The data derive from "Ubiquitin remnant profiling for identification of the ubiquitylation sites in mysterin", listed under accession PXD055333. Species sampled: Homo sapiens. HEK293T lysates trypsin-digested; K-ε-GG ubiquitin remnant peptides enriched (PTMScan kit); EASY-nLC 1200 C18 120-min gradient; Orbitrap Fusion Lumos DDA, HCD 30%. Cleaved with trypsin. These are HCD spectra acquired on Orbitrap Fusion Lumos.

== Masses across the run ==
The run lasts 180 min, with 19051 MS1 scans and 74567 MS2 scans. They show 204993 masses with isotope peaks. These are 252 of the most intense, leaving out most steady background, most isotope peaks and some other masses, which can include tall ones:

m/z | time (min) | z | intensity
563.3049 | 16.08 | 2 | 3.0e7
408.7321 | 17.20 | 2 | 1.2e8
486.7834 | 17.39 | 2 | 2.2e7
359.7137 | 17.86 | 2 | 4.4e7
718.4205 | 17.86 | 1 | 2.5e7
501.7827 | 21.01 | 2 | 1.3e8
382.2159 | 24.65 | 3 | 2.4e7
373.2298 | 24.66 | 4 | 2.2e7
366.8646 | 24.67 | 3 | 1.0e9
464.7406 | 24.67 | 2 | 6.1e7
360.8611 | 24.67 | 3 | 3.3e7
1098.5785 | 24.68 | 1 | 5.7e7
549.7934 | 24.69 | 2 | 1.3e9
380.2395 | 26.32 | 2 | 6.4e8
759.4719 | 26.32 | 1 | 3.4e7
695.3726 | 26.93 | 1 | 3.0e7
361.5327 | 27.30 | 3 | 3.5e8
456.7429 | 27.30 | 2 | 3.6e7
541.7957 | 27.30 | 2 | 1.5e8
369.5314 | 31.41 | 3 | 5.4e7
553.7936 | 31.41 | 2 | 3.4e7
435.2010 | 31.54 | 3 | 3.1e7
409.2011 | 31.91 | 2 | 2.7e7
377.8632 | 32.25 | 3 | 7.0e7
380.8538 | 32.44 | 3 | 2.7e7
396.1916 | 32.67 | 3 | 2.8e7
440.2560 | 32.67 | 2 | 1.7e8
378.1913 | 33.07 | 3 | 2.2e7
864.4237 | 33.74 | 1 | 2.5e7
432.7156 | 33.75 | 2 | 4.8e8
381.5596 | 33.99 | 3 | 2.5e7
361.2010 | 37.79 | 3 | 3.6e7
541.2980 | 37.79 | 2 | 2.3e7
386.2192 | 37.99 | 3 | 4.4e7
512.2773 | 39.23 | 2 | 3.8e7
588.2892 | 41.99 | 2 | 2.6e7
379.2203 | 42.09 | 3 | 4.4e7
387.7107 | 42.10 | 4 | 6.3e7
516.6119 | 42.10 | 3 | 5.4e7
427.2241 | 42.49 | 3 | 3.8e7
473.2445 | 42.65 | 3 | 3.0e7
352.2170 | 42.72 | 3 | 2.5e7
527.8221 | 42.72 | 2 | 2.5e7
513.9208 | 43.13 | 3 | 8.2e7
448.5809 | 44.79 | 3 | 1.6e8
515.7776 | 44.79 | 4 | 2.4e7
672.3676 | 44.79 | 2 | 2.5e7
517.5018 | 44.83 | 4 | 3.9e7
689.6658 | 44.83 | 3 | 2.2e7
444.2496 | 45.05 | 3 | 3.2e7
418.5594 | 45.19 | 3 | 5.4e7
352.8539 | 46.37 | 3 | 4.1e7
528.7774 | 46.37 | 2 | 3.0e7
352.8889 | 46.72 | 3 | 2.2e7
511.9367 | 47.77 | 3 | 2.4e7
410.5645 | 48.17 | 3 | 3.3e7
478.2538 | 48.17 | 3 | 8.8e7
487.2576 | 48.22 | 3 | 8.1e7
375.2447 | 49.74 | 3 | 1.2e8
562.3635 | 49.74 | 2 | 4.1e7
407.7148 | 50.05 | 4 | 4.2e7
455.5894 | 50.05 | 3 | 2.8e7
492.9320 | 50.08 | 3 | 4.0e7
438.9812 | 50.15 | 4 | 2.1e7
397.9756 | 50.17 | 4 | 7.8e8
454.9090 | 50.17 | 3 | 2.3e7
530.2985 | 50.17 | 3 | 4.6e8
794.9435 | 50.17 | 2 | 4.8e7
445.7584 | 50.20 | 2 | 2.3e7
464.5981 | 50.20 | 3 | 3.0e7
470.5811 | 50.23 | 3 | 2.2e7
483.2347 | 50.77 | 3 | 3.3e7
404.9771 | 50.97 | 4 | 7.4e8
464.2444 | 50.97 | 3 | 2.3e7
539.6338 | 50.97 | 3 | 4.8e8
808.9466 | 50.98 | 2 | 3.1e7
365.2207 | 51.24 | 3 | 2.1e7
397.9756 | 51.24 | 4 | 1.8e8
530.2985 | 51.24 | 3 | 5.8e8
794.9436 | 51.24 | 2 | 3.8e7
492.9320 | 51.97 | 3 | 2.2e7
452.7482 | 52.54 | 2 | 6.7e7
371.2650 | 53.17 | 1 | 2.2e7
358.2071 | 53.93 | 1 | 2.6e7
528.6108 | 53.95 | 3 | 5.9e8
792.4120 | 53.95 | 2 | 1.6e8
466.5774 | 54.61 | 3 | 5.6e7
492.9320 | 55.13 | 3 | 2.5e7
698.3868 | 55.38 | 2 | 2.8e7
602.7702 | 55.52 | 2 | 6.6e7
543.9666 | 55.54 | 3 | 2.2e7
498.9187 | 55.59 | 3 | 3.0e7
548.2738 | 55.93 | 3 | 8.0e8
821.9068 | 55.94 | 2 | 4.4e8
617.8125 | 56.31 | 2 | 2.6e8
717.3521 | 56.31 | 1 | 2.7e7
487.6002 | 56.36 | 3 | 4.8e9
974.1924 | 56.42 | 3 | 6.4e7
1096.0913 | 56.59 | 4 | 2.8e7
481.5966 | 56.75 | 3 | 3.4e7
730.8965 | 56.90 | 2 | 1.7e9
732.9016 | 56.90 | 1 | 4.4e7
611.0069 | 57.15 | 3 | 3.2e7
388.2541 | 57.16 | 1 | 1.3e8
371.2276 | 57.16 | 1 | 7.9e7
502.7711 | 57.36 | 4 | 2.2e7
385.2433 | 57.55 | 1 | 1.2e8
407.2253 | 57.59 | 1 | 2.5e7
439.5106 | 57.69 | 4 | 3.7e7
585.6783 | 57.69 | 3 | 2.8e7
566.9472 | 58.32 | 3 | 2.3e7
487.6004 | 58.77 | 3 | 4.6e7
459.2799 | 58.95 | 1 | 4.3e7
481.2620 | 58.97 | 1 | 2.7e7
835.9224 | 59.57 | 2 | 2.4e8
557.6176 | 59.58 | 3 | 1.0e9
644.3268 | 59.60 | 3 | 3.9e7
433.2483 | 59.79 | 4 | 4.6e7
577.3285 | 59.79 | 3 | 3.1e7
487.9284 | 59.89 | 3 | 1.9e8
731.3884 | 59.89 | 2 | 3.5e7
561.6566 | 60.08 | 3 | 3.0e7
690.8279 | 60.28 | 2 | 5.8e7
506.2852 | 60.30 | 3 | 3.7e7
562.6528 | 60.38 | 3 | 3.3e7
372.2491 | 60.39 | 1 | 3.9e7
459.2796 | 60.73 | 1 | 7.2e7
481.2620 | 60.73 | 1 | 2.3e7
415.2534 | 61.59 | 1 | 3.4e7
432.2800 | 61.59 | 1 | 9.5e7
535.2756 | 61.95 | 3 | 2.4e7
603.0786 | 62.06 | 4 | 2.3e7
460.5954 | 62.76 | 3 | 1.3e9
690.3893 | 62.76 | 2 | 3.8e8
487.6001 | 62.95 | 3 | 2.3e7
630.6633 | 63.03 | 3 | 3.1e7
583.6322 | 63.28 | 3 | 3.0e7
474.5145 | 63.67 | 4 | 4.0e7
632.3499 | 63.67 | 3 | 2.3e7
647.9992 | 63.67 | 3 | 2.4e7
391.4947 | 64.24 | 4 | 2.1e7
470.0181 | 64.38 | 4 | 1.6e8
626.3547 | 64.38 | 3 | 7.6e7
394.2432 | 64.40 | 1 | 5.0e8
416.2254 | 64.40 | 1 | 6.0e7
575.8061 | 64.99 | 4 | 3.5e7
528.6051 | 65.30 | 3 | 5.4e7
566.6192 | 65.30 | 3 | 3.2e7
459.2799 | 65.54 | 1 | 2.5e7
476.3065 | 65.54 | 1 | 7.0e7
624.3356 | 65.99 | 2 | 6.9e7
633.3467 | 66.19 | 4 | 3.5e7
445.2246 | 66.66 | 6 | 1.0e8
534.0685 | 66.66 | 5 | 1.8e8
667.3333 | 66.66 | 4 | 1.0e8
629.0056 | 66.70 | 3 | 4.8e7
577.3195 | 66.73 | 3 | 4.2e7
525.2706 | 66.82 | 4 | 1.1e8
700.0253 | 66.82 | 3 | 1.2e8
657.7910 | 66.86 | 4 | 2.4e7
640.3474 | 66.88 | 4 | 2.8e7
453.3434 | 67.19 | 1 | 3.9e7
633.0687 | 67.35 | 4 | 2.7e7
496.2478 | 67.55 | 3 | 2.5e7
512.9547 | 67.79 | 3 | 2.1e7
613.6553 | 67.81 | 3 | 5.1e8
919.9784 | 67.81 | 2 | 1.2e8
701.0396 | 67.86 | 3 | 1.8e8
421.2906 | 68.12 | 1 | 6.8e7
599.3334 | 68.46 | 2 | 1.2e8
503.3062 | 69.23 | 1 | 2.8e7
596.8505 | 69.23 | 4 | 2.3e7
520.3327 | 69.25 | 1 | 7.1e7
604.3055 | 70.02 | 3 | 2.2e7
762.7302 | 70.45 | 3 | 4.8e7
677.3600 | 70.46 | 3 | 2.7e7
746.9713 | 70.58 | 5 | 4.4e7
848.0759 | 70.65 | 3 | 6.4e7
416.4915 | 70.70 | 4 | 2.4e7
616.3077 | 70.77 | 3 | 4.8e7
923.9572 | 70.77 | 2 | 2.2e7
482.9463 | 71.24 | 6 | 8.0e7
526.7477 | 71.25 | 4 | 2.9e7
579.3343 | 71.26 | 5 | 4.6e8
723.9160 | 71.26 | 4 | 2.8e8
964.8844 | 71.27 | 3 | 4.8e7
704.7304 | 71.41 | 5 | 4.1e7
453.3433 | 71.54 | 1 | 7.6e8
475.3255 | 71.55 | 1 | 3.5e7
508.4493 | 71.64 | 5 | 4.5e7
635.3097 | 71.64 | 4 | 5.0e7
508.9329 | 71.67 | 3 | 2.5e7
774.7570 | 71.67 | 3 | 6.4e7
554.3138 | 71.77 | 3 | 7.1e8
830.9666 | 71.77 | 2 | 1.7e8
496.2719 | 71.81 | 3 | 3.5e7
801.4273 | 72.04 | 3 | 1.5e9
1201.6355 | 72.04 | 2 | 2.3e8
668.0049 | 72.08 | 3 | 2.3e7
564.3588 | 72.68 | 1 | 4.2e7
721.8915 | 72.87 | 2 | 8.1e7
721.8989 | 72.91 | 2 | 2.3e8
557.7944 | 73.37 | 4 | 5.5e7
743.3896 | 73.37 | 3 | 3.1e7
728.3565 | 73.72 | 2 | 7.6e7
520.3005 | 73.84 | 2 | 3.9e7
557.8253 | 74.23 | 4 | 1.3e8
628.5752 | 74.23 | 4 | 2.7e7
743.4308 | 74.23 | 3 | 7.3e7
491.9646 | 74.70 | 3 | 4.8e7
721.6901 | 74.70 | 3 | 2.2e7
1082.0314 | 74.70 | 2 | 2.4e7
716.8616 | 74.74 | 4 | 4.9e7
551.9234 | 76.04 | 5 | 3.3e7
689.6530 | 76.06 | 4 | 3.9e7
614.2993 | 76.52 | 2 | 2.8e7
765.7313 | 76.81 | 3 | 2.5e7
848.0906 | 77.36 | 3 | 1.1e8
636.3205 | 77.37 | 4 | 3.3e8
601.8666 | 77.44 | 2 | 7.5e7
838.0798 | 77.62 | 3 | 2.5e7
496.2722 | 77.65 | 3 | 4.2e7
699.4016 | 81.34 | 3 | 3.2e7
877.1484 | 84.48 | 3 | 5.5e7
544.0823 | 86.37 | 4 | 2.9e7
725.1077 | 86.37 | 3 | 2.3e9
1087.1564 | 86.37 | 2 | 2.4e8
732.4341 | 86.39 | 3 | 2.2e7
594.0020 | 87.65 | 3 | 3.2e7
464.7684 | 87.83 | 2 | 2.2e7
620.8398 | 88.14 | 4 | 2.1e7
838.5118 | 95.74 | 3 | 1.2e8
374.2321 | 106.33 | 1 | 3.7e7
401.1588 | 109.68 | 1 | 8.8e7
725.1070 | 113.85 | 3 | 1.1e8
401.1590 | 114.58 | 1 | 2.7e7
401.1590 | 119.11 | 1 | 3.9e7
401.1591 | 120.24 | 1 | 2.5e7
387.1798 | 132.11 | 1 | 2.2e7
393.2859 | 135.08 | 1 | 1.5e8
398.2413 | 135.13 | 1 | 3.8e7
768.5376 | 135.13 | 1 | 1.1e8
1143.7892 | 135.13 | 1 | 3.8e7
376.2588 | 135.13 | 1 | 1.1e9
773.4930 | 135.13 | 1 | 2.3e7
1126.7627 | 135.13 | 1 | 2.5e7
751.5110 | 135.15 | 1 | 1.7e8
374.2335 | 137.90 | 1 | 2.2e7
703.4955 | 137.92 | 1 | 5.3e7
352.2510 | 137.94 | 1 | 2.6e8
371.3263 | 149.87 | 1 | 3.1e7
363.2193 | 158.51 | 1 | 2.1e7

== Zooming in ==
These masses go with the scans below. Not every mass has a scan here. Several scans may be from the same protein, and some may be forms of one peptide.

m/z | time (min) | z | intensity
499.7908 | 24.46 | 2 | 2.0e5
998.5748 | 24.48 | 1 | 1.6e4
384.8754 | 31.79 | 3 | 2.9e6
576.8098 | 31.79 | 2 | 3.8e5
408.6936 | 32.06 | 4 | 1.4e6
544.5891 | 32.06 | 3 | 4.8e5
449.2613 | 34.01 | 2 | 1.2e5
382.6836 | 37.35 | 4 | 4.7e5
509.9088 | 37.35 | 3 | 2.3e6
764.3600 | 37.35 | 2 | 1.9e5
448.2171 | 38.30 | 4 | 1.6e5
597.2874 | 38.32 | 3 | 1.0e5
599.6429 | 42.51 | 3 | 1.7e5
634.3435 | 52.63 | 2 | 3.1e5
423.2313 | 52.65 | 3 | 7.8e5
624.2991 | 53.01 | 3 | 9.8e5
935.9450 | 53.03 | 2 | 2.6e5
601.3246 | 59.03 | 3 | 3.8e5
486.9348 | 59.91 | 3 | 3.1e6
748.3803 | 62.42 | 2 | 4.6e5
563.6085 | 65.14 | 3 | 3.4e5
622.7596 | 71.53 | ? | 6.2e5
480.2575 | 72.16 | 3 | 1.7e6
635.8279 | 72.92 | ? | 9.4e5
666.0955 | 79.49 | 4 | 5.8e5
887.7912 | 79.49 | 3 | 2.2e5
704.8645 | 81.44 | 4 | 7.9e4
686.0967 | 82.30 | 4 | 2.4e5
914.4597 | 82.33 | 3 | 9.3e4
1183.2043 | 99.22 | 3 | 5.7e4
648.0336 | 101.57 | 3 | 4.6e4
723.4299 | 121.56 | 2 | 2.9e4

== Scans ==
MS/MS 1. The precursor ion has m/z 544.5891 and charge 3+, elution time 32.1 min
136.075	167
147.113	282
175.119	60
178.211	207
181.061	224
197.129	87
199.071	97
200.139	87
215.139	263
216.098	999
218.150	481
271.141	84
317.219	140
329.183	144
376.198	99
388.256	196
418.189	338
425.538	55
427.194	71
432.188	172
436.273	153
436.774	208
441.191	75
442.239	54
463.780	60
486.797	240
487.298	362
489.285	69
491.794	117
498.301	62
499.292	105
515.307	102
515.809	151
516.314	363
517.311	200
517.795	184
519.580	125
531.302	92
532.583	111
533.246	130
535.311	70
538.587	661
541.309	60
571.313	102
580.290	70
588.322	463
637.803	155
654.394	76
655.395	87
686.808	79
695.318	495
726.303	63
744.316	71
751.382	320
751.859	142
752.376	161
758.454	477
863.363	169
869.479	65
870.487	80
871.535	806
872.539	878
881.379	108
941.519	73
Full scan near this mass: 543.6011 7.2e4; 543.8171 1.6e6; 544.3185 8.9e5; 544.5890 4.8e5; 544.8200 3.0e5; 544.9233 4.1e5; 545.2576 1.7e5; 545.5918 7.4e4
Explained peaks: 175.119 (y1), 531.302 (y3), 588.322 (y4), 751.382 (y5), 376.198 (y5 2+), 580.290 (y8 2+), 637.803 (y9 2+), 425.538 (y9 3+), 695.318 (y10 2+), 751.859 (y11 2+), 744.316 (b6), 881.379 (b7), 441.191 (b7 2+), 686.808 (y10-NH3 2+), 726.303 (b6-H2O), 863.363 (b7-H2O), 432.188 (b7-H2O 2+), 215.139 (a2), 538.587 (parent-H2O 3+), 136.075 (imm(Y))
Peptide call: ELDDRDHYGNK(+114.04)R
Assignment confidence: 0.99
Runners-up: none
Source protein: DNA-directed RNA polymerase II subunit RPB2 (POLR2B, P30876)

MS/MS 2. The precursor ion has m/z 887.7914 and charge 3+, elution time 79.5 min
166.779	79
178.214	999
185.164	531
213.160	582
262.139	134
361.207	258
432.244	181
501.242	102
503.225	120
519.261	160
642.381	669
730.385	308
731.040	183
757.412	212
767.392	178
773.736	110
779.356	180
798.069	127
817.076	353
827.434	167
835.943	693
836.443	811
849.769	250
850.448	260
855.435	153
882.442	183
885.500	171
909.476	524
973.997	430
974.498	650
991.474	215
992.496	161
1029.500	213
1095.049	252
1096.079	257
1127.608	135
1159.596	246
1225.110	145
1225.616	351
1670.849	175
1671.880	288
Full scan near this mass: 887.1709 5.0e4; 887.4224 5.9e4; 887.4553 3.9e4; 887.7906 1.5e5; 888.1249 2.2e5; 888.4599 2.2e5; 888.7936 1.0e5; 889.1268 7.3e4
Explained peaks: 262.139 (y2), 361.207 (y3), 432.244 (y4), 642.381 (y6), 757.412 (y7), 885.500 (y8), 1127.608 (y10), 1670.849 (y15), 835.943 (y15 2+), 909.476 (y16 2+), 973.997 (y17 2+), 1095.049 (y18 2+), 1159.596 (y19 2+), 1225.110 (y20 2+), 817.076 (y20 3+), 213.160 (b2), 991.474 (b7), 827.434 (y15-NH3 2+), 185.164 (a2), 503.225 (internal MEK(+114.04)), 836.443 (y15 2+ isotope), 974.498 (y17 2+ isotope), 1225.616 (y20 2+ isotope)
Peptide call: VLMEK(+114.04)EFPGFLENQKDPLAVDK
Assignment confidence: 0.99
Runners-up: none
Source protein: Protein S100-A10 (S100A10, P60903)

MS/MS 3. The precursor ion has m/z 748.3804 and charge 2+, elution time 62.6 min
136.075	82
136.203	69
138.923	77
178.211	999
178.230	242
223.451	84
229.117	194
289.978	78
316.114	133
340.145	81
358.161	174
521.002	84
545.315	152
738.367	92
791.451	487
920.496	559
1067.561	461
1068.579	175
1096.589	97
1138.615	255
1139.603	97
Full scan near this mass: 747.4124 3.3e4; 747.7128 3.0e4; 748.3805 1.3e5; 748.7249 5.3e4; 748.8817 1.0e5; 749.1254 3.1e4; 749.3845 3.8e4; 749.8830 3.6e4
Explained peaks: 545.315 (y3), 791.451 (y5), 920.496 (y6), 1067.561 (y7), 229.117 (b2), 358.161 (b3), 316.114 (internal DEA)
Peptide call: LDEAFEFVK(+114.04)QR
Assignment confidence: 0.99
Runners-up: none
Source protein: Dual specificity protein phosphatase 1 (DUSP1, P28562)

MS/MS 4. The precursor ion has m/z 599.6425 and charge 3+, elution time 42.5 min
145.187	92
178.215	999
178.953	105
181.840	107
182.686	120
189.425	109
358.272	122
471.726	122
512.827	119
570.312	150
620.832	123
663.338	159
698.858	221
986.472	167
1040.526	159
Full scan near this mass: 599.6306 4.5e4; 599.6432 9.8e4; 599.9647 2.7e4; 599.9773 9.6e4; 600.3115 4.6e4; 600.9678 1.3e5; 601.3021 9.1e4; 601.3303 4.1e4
Explained peaks: 1040.526 (y9), 570.312 (y10 2+), 663.338 (y12 2+), 698.858 (y13 2+)
Peptide call: ASK(+114.04)AGEVDVEQHTLAK
Assignment confidence: 0.90
Runners-up: none
Source protein: G2/mitotic-specific cyclin-B2 (CCNB2, O95067)

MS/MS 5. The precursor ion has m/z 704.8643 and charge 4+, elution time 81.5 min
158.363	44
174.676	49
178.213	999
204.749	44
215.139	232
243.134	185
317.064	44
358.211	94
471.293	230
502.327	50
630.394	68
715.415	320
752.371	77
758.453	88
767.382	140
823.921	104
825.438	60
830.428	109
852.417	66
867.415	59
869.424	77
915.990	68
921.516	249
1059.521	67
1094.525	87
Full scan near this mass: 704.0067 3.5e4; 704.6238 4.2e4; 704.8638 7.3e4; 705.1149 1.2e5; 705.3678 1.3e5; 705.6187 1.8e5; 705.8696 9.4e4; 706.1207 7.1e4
Explained peaks: 630.394 (y4), 758.453 (y5), 921.516 (y6), 243.134 (b2), 215.139 (a2)
Peptide call: LELSVLYKEYAEDDNIYQQK(+114.04)IK
Assignment confidence: 0.55
Runners-up: none
Source protein: Ubiquitin thioesterase OTUB1 (OTUB1, Q96FW1), if the peptide is right

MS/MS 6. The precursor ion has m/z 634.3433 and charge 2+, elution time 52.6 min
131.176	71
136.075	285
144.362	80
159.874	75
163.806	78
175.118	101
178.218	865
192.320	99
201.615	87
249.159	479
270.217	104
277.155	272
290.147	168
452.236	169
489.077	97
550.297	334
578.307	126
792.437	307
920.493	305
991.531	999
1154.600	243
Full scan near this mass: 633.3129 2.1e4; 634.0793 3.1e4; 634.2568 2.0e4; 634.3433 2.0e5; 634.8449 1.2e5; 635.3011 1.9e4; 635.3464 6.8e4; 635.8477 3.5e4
Explained peaks: 175.118 (y1), 290.147 (y2), 550.297 (y4), 792.437 (y5), 920.493 (y6), 991.531 (y7), 1154.600 (y8), 277.155 (b2), 452.236 (y6-NH3 2+), 249.159 (a2), 136.075 (imm(Y))
Peptide call: IYAQK(+114.04)FIDR
Assignment confidence: 0.99
Runners-up: none
Source protein: DNA-directed RNA polymerase II subunit RPB2 (POLR2B, P30876)

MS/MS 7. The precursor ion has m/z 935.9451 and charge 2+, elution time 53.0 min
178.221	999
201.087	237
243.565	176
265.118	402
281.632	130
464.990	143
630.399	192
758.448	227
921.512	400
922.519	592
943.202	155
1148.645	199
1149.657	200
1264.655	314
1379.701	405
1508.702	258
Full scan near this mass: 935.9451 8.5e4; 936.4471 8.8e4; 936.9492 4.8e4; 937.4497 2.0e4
Explained peaks: 630.399 (y4), 758.448 (y5), 921.512 (y6), 1148.645 (y8), 265.118 (a2), 1149.657 (y8 isotope)
Peptide call: EYAEDDNIYQQK(+114.04)IK
Assignment confidence: 0.85
Runners-up: none
Source protein: Ubiquitin thioesterase OTUB1 (OTUB1, Q96FW1)

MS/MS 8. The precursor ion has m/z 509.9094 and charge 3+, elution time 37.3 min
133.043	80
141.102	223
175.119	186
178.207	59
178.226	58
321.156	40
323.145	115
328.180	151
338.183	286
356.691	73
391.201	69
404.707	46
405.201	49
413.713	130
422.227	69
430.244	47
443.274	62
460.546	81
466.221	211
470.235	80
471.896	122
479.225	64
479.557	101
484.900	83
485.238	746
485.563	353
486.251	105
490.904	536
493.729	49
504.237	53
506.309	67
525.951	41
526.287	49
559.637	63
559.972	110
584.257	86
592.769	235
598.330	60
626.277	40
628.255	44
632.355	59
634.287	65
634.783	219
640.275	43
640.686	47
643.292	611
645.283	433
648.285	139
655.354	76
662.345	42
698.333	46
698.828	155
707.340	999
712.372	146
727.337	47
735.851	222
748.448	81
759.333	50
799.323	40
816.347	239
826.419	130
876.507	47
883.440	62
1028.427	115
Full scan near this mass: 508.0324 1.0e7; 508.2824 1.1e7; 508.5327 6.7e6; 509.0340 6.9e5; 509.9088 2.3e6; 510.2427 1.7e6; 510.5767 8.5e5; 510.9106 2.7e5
Explained peaks: 175.119 (y1), 338.183 (y2), 645.283 (y4), 323.145 (y4 2+), 759.333 (y5), 816.347 (y6), 1028.427 (y8), 592.769 (y9 2+), 643.292 (y10 2+), 712.372 (b5), 356.691 (b5 2+), 883.440 (b7), 321.156 (y2-NH3), 628.255 (y4-NH3), 799.323 (y6-NH3), 584.257 (y9-NH3 2+), 634.287 (y10-H2O 2+), 634.783 (y10-NH3 2+), 504.237 (parent-NH3 3+), 470.235 (internal TRPD), 133.043 (imm(C(cam)))
Peptide call: K(+114.04)TRPDGNC(+57.02)FYR
Assignment confidence: 0.99
Runners-up: none
Source protein: Ubiquitin thioesterase OTUB1 (OTUB1, Q96FW1)

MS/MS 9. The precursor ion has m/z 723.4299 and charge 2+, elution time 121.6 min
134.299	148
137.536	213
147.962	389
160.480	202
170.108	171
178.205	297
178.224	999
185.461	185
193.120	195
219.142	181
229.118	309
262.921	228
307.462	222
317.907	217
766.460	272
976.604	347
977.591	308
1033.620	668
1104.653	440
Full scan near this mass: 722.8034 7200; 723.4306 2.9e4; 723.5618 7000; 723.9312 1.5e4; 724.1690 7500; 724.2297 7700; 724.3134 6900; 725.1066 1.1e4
Explained peaks: 766.460 (y6), 976.604 (y8), 1033.620 (y9), 1104.653 (y10), 229.118 (b2)
Peptide call: LDLAGPLLAFLFR
Assignment confidence: 0.90
Runners-up: none
Source protein: DNA-directed RNA polymerase II subunit RPB2 (POLR2B, P30876)

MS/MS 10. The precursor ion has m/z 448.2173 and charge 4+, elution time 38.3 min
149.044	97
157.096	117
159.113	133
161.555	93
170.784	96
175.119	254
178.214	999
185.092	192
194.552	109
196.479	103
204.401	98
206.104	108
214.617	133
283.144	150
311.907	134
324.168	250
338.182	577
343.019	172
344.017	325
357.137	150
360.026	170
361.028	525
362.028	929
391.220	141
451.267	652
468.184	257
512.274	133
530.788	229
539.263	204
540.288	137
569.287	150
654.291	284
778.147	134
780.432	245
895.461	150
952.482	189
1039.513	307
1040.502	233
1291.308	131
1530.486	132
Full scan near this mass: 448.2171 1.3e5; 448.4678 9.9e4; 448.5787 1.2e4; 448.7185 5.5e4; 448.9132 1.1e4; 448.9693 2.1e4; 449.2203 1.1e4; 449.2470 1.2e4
Explained peaks: 175.119 (y1), 338.182 (y2), 451.267 (y3), 780.432 (y5), 895.461 (y6), 952.482 (y7), 1039.513 (y8), 324.168 (b3), 206.104 (b4 2+), 539.263 (b5), 654.291 (b6), 159.113 (a2), 468.184 (internal HSQD)
Peptide call: SVHSQDPSGDSK(+114.04)LYR
Assignment confidence: 0.99
Runners-up: none
Source protein: Transcriptional regulator Kaiso (ZBTB33, Q86T24)

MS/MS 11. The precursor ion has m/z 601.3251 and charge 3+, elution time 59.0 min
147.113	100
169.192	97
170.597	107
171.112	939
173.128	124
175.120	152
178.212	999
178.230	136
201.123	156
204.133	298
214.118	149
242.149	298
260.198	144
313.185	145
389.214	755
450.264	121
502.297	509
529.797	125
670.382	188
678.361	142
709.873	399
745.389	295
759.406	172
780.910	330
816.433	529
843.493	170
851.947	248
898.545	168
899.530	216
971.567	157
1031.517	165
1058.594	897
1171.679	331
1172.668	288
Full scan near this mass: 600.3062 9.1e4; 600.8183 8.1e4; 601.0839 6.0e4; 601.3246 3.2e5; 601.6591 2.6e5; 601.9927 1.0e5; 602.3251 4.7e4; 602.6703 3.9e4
Explained peaks: 147.113 (y1), 204.133 (y2), 389.214 (y4), 502.297 (y5), 843.493 (y7), 971.567 (y8), 1058.594 (y9), 529.797 (y9 2+), 1171.679 (y10), 709.873 (y12 2+), 745.389 (y13 2+), 780.910 (y14 2+), 816.433 (y15 2+), 851.947 (y16 2+), 171.112 (b2), 242.149 (b3), 313.185 (b4), 173.128 (internal LS-CO), 201.123 (internal LS), 214.118 (internal AAA)
Peptide call: VAAAASC(+57.02)LSQK(+114.04)VLGQGK
Assignment confidence: 0.99
Runners-up: none
Source protein: G2/mitotic-specific cyclin-B2 (CCNB2, O95067)

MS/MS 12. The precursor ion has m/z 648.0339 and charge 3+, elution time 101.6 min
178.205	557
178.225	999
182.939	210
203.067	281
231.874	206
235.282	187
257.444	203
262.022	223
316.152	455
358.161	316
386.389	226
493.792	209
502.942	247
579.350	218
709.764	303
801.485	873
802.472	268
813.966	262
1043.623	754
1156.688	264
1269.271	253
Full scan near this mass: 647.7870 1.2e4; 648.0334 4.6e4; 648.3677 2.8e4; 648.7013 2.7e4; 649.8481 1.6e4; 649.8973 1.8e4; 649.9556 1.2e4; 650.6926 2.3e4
Explained peaks: 801.485 (y8), 1043.623 (y9), 813.966 (y14 2+), 203.067 (b2), 316.152 (b3), 358.161 (internal LDE)
Peptide call: SDLLDELIK(+114.04)SGQLLGVK
Assignment confidence: 0.90
Runners-up: none
Source protein: Transcriptional regulator Kaiso (ZBTB33, Q86T24)

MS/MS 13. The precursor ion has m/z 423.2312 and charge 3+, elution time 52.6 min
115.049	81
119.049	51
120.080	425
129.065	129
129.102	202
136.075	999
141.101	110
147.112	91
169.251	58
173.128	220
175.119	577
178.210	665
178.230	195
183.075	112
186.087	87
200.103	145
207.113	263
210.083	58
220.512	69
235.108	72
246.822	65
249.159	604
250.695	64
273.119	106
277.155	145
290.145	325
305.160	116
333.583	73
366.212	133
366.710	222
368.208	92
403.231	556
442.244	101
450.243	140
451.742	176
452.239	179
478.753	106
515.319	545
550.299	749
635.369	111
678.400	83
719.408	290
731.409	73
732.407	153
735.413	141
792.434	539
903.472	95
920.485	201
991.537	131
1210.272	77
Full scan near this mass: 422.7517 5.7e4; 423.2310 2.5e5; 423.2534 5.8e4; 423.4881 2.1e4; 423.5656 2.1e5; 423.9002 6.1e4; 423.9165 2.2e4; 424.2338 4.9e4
Same neutral mass as scan 6, in a different charge state and at about the same time. Recurring here: that scan's b2, y1, y2, y4, y5, y6 and y7.
Explained peaks: 175.119 (y1), 290.145 (y2), 403.231 (y3), 550.299 (y4), 792.434 (y5), 920.485 (y6), 991.537 (y7), 277.155 (b2), 273.119 (y2-NH3), 903.472 (y6-NH3), 451.742 (y6-H2O 2+), 452.239 (y6-NH3 2+), 249.159 (a2), 200.103 (internal AQ), 207.113 (internal YA-CO), 235.108 (internal YA), 120.080 (imm(F)), 136.075 (imm(Y))
Peptide call: IYAQK(+114.04)FIDR
Assignment confidence: 0.99
Runners-up: none
Source protein: DNA-directed RNA polymerase II subunit RPB2 (POLR2B, P30876)

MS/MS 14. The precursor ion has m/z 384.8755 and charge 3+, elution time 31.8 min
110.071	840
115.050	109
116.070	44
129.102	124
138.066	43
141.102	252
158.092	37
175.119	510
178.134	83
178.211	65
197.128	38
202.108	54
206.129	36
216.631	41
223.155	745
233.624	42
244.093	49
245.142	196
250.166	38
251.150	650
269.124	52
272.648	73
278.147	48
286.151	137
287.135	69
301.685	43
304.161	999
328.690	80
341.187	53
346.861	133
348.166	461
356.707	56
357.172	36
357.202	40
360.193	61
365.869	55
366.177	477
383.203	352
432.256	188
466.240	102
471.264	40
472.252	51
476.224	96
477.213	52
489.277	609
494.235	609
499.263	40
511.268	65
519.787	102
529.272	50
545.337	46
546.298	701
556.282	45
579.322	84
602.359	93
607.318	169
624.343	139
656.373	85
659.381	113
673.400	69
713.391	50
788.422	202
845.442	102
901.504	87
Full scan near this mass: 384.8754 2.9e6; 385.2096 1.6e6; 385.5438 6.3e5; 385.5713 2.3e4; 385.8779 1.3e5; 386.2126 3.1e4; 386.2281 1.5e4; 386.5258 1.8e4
Explained peaks: 175.119 (y1), 304.161 (y2), 546.298 (y3), 659.381 (y4), 251.150 (b2), 366.177 (b3), 494.235 (b4), 607.318 (b5), 158.092 (y1-NH3), 286.151 (y2-H2O), 287.135 (y2-NH3), 529.272 (y3-NH3), 348.166 (b3-H2O), 476.224 (b4-H2O), 477.213 (b4-NH3), 223.155 (a2), 466.240 (a4), 579.322 (a5), 244.093 (internal DQ), 110.071 (imm(H))
Peptide call: HIDQLK(+114.04)ER
Assignment confidence: 0.99
Runners-up: none
Source protein: DNA-directed RNA polymerase II subunit RPB2 (POLR2B, P30876)

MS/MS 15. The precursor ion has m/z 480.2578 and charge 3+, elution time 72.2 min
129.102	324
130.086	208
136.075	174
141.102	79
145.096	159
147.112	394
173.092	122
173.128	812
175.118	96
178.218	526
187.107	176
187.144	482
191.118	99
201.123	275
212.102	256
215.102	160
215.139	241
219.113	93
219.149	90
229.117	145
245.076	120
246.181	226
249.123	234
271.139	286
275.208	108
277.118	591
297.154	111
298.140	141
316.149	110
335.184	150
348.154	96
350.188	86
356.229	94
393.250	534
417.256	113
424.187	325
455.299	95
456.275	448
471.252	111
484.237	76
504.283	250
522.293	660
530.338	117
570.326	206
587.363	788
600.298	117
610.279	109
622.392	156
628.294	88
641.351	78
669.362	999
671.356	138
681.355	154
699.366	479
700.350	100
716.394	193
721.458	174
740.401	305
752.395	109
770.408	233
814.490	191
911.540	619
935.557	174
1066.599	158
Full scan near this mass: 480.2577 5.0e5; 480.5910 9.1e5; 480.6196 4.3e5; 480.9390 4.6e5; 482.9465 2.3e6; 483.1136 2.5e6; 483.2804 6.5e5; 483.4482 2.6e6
Explained peaks: 147.112 (y1), 246.181 (y2), 393.250 (y3), 522.293 (y4), 669.362 (y5), 335.184 (y5 2+), 740.401 (y6), 455.299 (b3), 570.326 (b4), 699.366 (b5), 350.188 (b5 2+), 770.408 (b6), 129.102 (y1-H2O), 130.086 (y1-NH3), 504.283 (y4-H2O), 219.149 (b3-H2O 2+), 681.355 (b5-H2O), 752.395 (b6-H2O), 348.154 (internal EAF), 424.187 (internal FEF), 600.298 (internal K(+114.04)LDE)
Peptide call: VK(+114.04)LDEAFEFVK
Assignment confidence: 0.99
Runners-up: none
Source protein: Dual specificity protein phosphatase 1 (DUSP1, P28562)

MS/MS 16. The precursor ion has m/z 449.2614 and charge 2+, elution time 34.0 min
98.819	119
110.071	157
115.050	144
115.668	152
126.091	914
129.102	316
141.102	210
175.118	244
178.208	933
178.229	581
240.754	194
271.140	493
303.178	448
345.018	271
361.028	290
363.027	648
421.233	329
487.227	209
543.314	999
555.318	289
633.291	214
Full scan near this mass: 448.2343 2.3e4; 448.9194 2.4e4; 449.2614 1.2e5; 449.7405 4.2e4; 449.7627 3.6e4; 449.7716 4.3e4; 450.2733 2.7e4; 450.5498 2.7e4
Explained peaks: -
Peptide call: unidentified

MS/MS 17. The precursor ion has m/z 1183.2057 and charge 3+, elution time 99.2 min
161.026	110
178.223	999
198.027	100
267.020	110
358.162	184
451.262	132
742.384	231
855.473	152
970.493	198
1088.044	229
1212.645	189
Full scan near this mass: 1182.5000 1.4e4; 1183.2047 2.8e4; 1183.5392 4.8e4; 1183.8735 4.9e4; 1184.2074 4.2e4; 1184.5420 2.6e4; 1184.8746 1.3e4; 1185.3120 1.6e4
Explained peaks: 451.262 (y3), 742.384 (y5), 855.473 (y6), 970.493 (y7), 1212.645 (y8), 1088.044 (y16 2+), 358.162 (b3)
Peptide call: IEDIDNEDWENPQLC(+57.02)SDYVK(+114.04)DIYQYLR
Assignment confidence: 0.90
Runners-up: none
Source protein: G2/mitotic-specific cyclin-B2 (CCNB2, O95067)

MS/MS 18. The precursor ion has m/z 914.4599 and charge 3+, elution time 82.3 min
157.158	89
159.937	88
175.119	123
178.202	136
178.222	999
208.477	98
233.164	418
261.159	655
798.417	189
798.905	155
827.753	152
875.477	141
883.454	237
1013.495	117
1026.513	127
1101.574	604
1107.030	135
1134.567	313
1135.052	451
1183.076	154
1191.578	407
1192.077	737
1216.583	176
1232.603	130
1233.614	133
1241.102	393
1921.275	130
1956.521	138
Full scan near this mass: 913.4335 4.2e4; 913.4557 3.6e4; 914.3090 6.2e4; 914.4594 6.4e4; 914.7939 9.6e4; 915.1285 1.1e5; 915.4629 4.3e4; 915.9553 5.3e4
Explained peaks: 175.119 (y1), 875.477 (y7), 1101.574 (y9), 883.454 (y14 2+), 1134.567 (y18 2+), 1191.578 (y19 2+), 1241.102 (y20 2+), 261.159 (b2), 1232.603 (y20-NH3 2+), 233.164 (a2), 1192.077 (y19 2+ isotope)
Peptide call: IFVNGC(+57.02)WVGIHK(+114.04)DPEQLMNTLR
Assignment confidence: 0.90
Runners-up: none
Source protein: DNA-directed RNA polymerase II subunit RPB2 (POLR2B, P30876)

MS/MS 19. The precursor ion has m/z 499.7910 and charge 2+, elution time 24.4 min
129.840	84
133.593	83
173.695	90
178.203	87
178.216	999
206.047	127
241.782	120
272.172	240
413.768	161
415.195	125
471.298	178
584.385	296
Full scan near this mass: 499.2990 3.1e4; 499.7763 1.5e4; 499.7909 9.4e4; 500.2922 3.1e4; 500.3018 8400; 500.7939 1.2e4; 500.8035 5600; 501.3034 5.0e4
Explained peaks: 272.172 (y2), 584.385 (y5), 413.768 (y6 2+), 415.195 (b3)
Peptide call: DGK(+114.04)LAKPR
Assignment confidence: 0.99
Runners-up: none
Source protein: DNA-directed RNA polymerase II subunit RPB2 (POLR2B, P30876)

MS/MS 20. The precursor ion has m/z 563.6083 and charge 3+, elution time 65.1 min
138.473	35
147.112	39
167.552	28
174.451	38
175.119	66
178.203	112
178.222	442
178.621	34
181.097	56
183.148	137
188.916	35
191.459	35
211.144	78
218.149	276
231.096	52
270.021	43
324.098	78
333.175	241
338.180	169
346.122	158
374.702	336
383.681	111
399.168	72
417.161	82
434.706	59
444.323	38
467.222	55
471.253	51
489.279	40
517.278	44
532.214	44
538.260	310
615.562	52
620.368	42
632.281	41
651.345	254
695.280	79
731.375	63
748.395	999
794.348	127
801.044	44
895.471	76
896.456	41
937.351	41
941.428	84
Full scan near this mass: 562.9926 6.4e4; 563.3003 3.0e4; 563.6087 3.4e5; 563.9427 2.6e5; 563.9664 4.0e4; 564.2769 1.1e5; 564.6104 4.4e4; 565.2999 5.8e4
Explained peaks: 175.119 (y1), 338.180 (y2), 467.222 (y3), 538.260 (y4), 651.345 (y5), 748.395 (y6), 374.702 (y6 2+), 895.471 (y7), 324.098 (b2), 695.280 (b4), 794.348 (b5), 731.375 (y6-NH3), 183.148 (internal PL-CO), 211.144 (internal PL), 471.253 (internal EK(+114.04)V), 489.279 (internal K(+114.04)VF), 532.214 (internal C(+57.02)EK(+114.04))
Peptide call: YC(+57.02)EK(+114.04)VFPLAEYR
Assignment confidence: 0.99
Runners-up: none
Source protein: Transcriptional regulator Kaiso (ZBTB33, Q86T24)

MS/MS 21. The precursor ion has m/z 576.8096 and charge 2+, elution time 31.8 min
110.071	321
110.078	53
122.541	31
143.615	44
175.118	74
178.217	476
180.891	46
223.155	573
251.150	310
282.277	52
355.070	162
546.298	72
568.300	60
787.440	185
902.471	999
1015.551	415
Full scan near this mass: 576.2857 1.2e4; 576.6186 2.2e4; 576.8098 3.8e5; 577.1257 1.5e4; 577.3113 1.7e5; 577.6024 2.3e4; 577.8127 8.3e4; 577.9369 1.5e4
The same neutral mass as scan 14, at another charge and at about the same time. Shared peaks include that scan's b2, y1 and y3.
Explained peaks: 175.118 (y1), 546.298 (y3), 787.440 (y5), 902.471 (y6), 1015.551 (y7), 251.150 (b2), 223.155 (a2), 568.300 (parent-NH3 2+), 110.071 (imm(H))
Peptide call: HIDQLK(+114.04)ER
Assignment confidence: 0.99
Runners-up: none
Source protein: DNA-directed RNA polymerase II subunit RPB2 (POLR2B, P30876)

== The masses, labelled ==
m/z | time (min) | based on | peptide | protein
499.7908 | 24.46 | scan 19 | DGK(+114.04)LAKPR | POLR2B
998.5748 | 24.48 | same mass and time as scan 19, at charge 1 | DGK(+114.04)LAKPR | POLR2B
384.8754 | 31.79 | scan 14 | HIDQLK(+114.04)ER | POLR2B
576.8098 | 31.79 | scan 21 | HIDQLK(+114.04)ER | POLR2B
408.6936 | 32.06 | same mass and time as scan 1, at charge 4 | ELDDRDHYGNK(+114.04)R | POLR2B
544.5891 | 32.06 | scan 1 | ELDDRDHYGNK(+114.04)R | POLR2B
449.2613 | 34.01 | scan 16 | unlabelled | -
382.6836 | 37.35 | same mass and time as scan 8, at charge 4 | K(+114.04)TRPDGNC(+57.02)FYR | OTUB1
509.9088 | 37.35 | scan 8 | K(+114.04)TRPDGNC(+57.02)FYR | OTUB1
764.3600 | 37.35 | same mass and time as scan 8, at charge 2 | K(+114.04)TRPDGNC(+57.02)FYR | OTUB1
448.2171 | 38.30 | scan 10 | SVHSQDPSGDSK(+114.04)LYR | ZBTB33
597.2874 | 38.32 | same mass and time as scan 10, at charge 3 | SVHSQDPSGDSK(+114.04)LYR | ZBTB33
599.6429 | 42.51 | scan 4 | ASK(+114.04)AGEVDVEQHTLAK | CCNB2
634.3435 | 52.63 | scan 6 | IYAQK(+114.04)FIDR | POLR2B
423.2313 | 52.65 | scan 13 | IYAQK(+114.04)FIDR | POLR2B
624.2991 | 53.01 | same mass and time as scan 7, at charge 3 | EYAEDDNIYQQK(+114.04)IK | OTUB1
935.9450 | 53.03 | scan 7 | EYAEDDNIYQQK(+114.04)IK | OTUB1
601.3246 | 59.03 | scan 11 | VAAAASC(+57.02)LSQK(+114.04)VLGQGK | CCNB2
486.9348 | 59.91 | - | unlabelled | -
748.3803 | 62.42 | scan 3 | LDEAFEFVK(+114.04)QR | DUSP1
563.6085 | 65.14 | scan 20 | YC(+57.02)EK(+114.04)VFPLAEYR | ZBTB33
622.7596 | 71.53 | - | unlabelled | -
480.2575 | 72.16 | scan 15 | VK(+114.04)LDEAFEFVK | DUSP1
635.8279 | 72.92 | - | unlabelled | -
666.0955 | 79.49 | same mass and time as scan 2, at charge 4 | VLMEK(+114.04)EFPGFLENQKDPLAVDK | S100A10
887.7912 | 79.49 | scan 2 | VLMEK(+114.04)EFPGFLENQKDPLAVDK | S100A10
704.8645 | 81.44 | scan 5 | LELSVLYKEYAEDDNIYQQK(+114.04)IK (uncertain) | OTUB1, if the peptide is right
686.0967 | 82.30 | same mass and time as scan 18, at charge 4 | IFVNGC(+57.02)WVGIHK(+114.04)DPEQLMNTLR | POLR2B
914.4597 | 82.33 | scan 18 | IFVNGC(+57.02)WVGIHK(+114.04)DPEQLMNTLR | POLR2B
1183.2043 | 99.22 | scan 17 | IEDIDNEDWENPQLC(+57.02)SDYVK(+114.04)DIYQYLR | CCNB2
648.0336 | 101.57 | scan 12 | SDLLDELIK(+114.04)SGQLLGVK | ZBTB33
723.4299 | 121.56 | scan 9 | LDLAGPLLAFLFR | POLR2B

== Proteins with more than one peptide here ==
- Scans 1, 6, 9, 13, 14, 18, 19 and 21: 6 peptides of DNA-directed RNA polymerase II subunit RPB2 (POLR2B, P30876). These scans cover residues 381-405, 417-425, 492-499, 567-588 and 639-646 of its 1174 residues.
- Scans 3 and 15: 2 peptides of Dual specificity protein phosphatase 1 (DUSP1, P28562). These scans cover residues 279-291 of its 367 residues.
- Scans 4, 11 and 17: 3 peptides of G2/mitotic-specific cyclin-B2 (CCNB2, O95067). These scans cover residues 117-143, 273-288 and 308-324 of its 398 residues.
- Scans 7 and 8: 2 peptides of Ubiquitin thioesterase OTUB1 (OTUB1, Q96FW1). These scans cover residues 60-73 and 84-94 of its 271 residues. Scan 5 may belong here too.
- Scans 10, 12 and 20: 3 peptides of Transcriptional regulator Kaiso (ZBTB33, Q86T24). These scans cover residues 95-111, 526-537 and 571-585 of its 672 residues.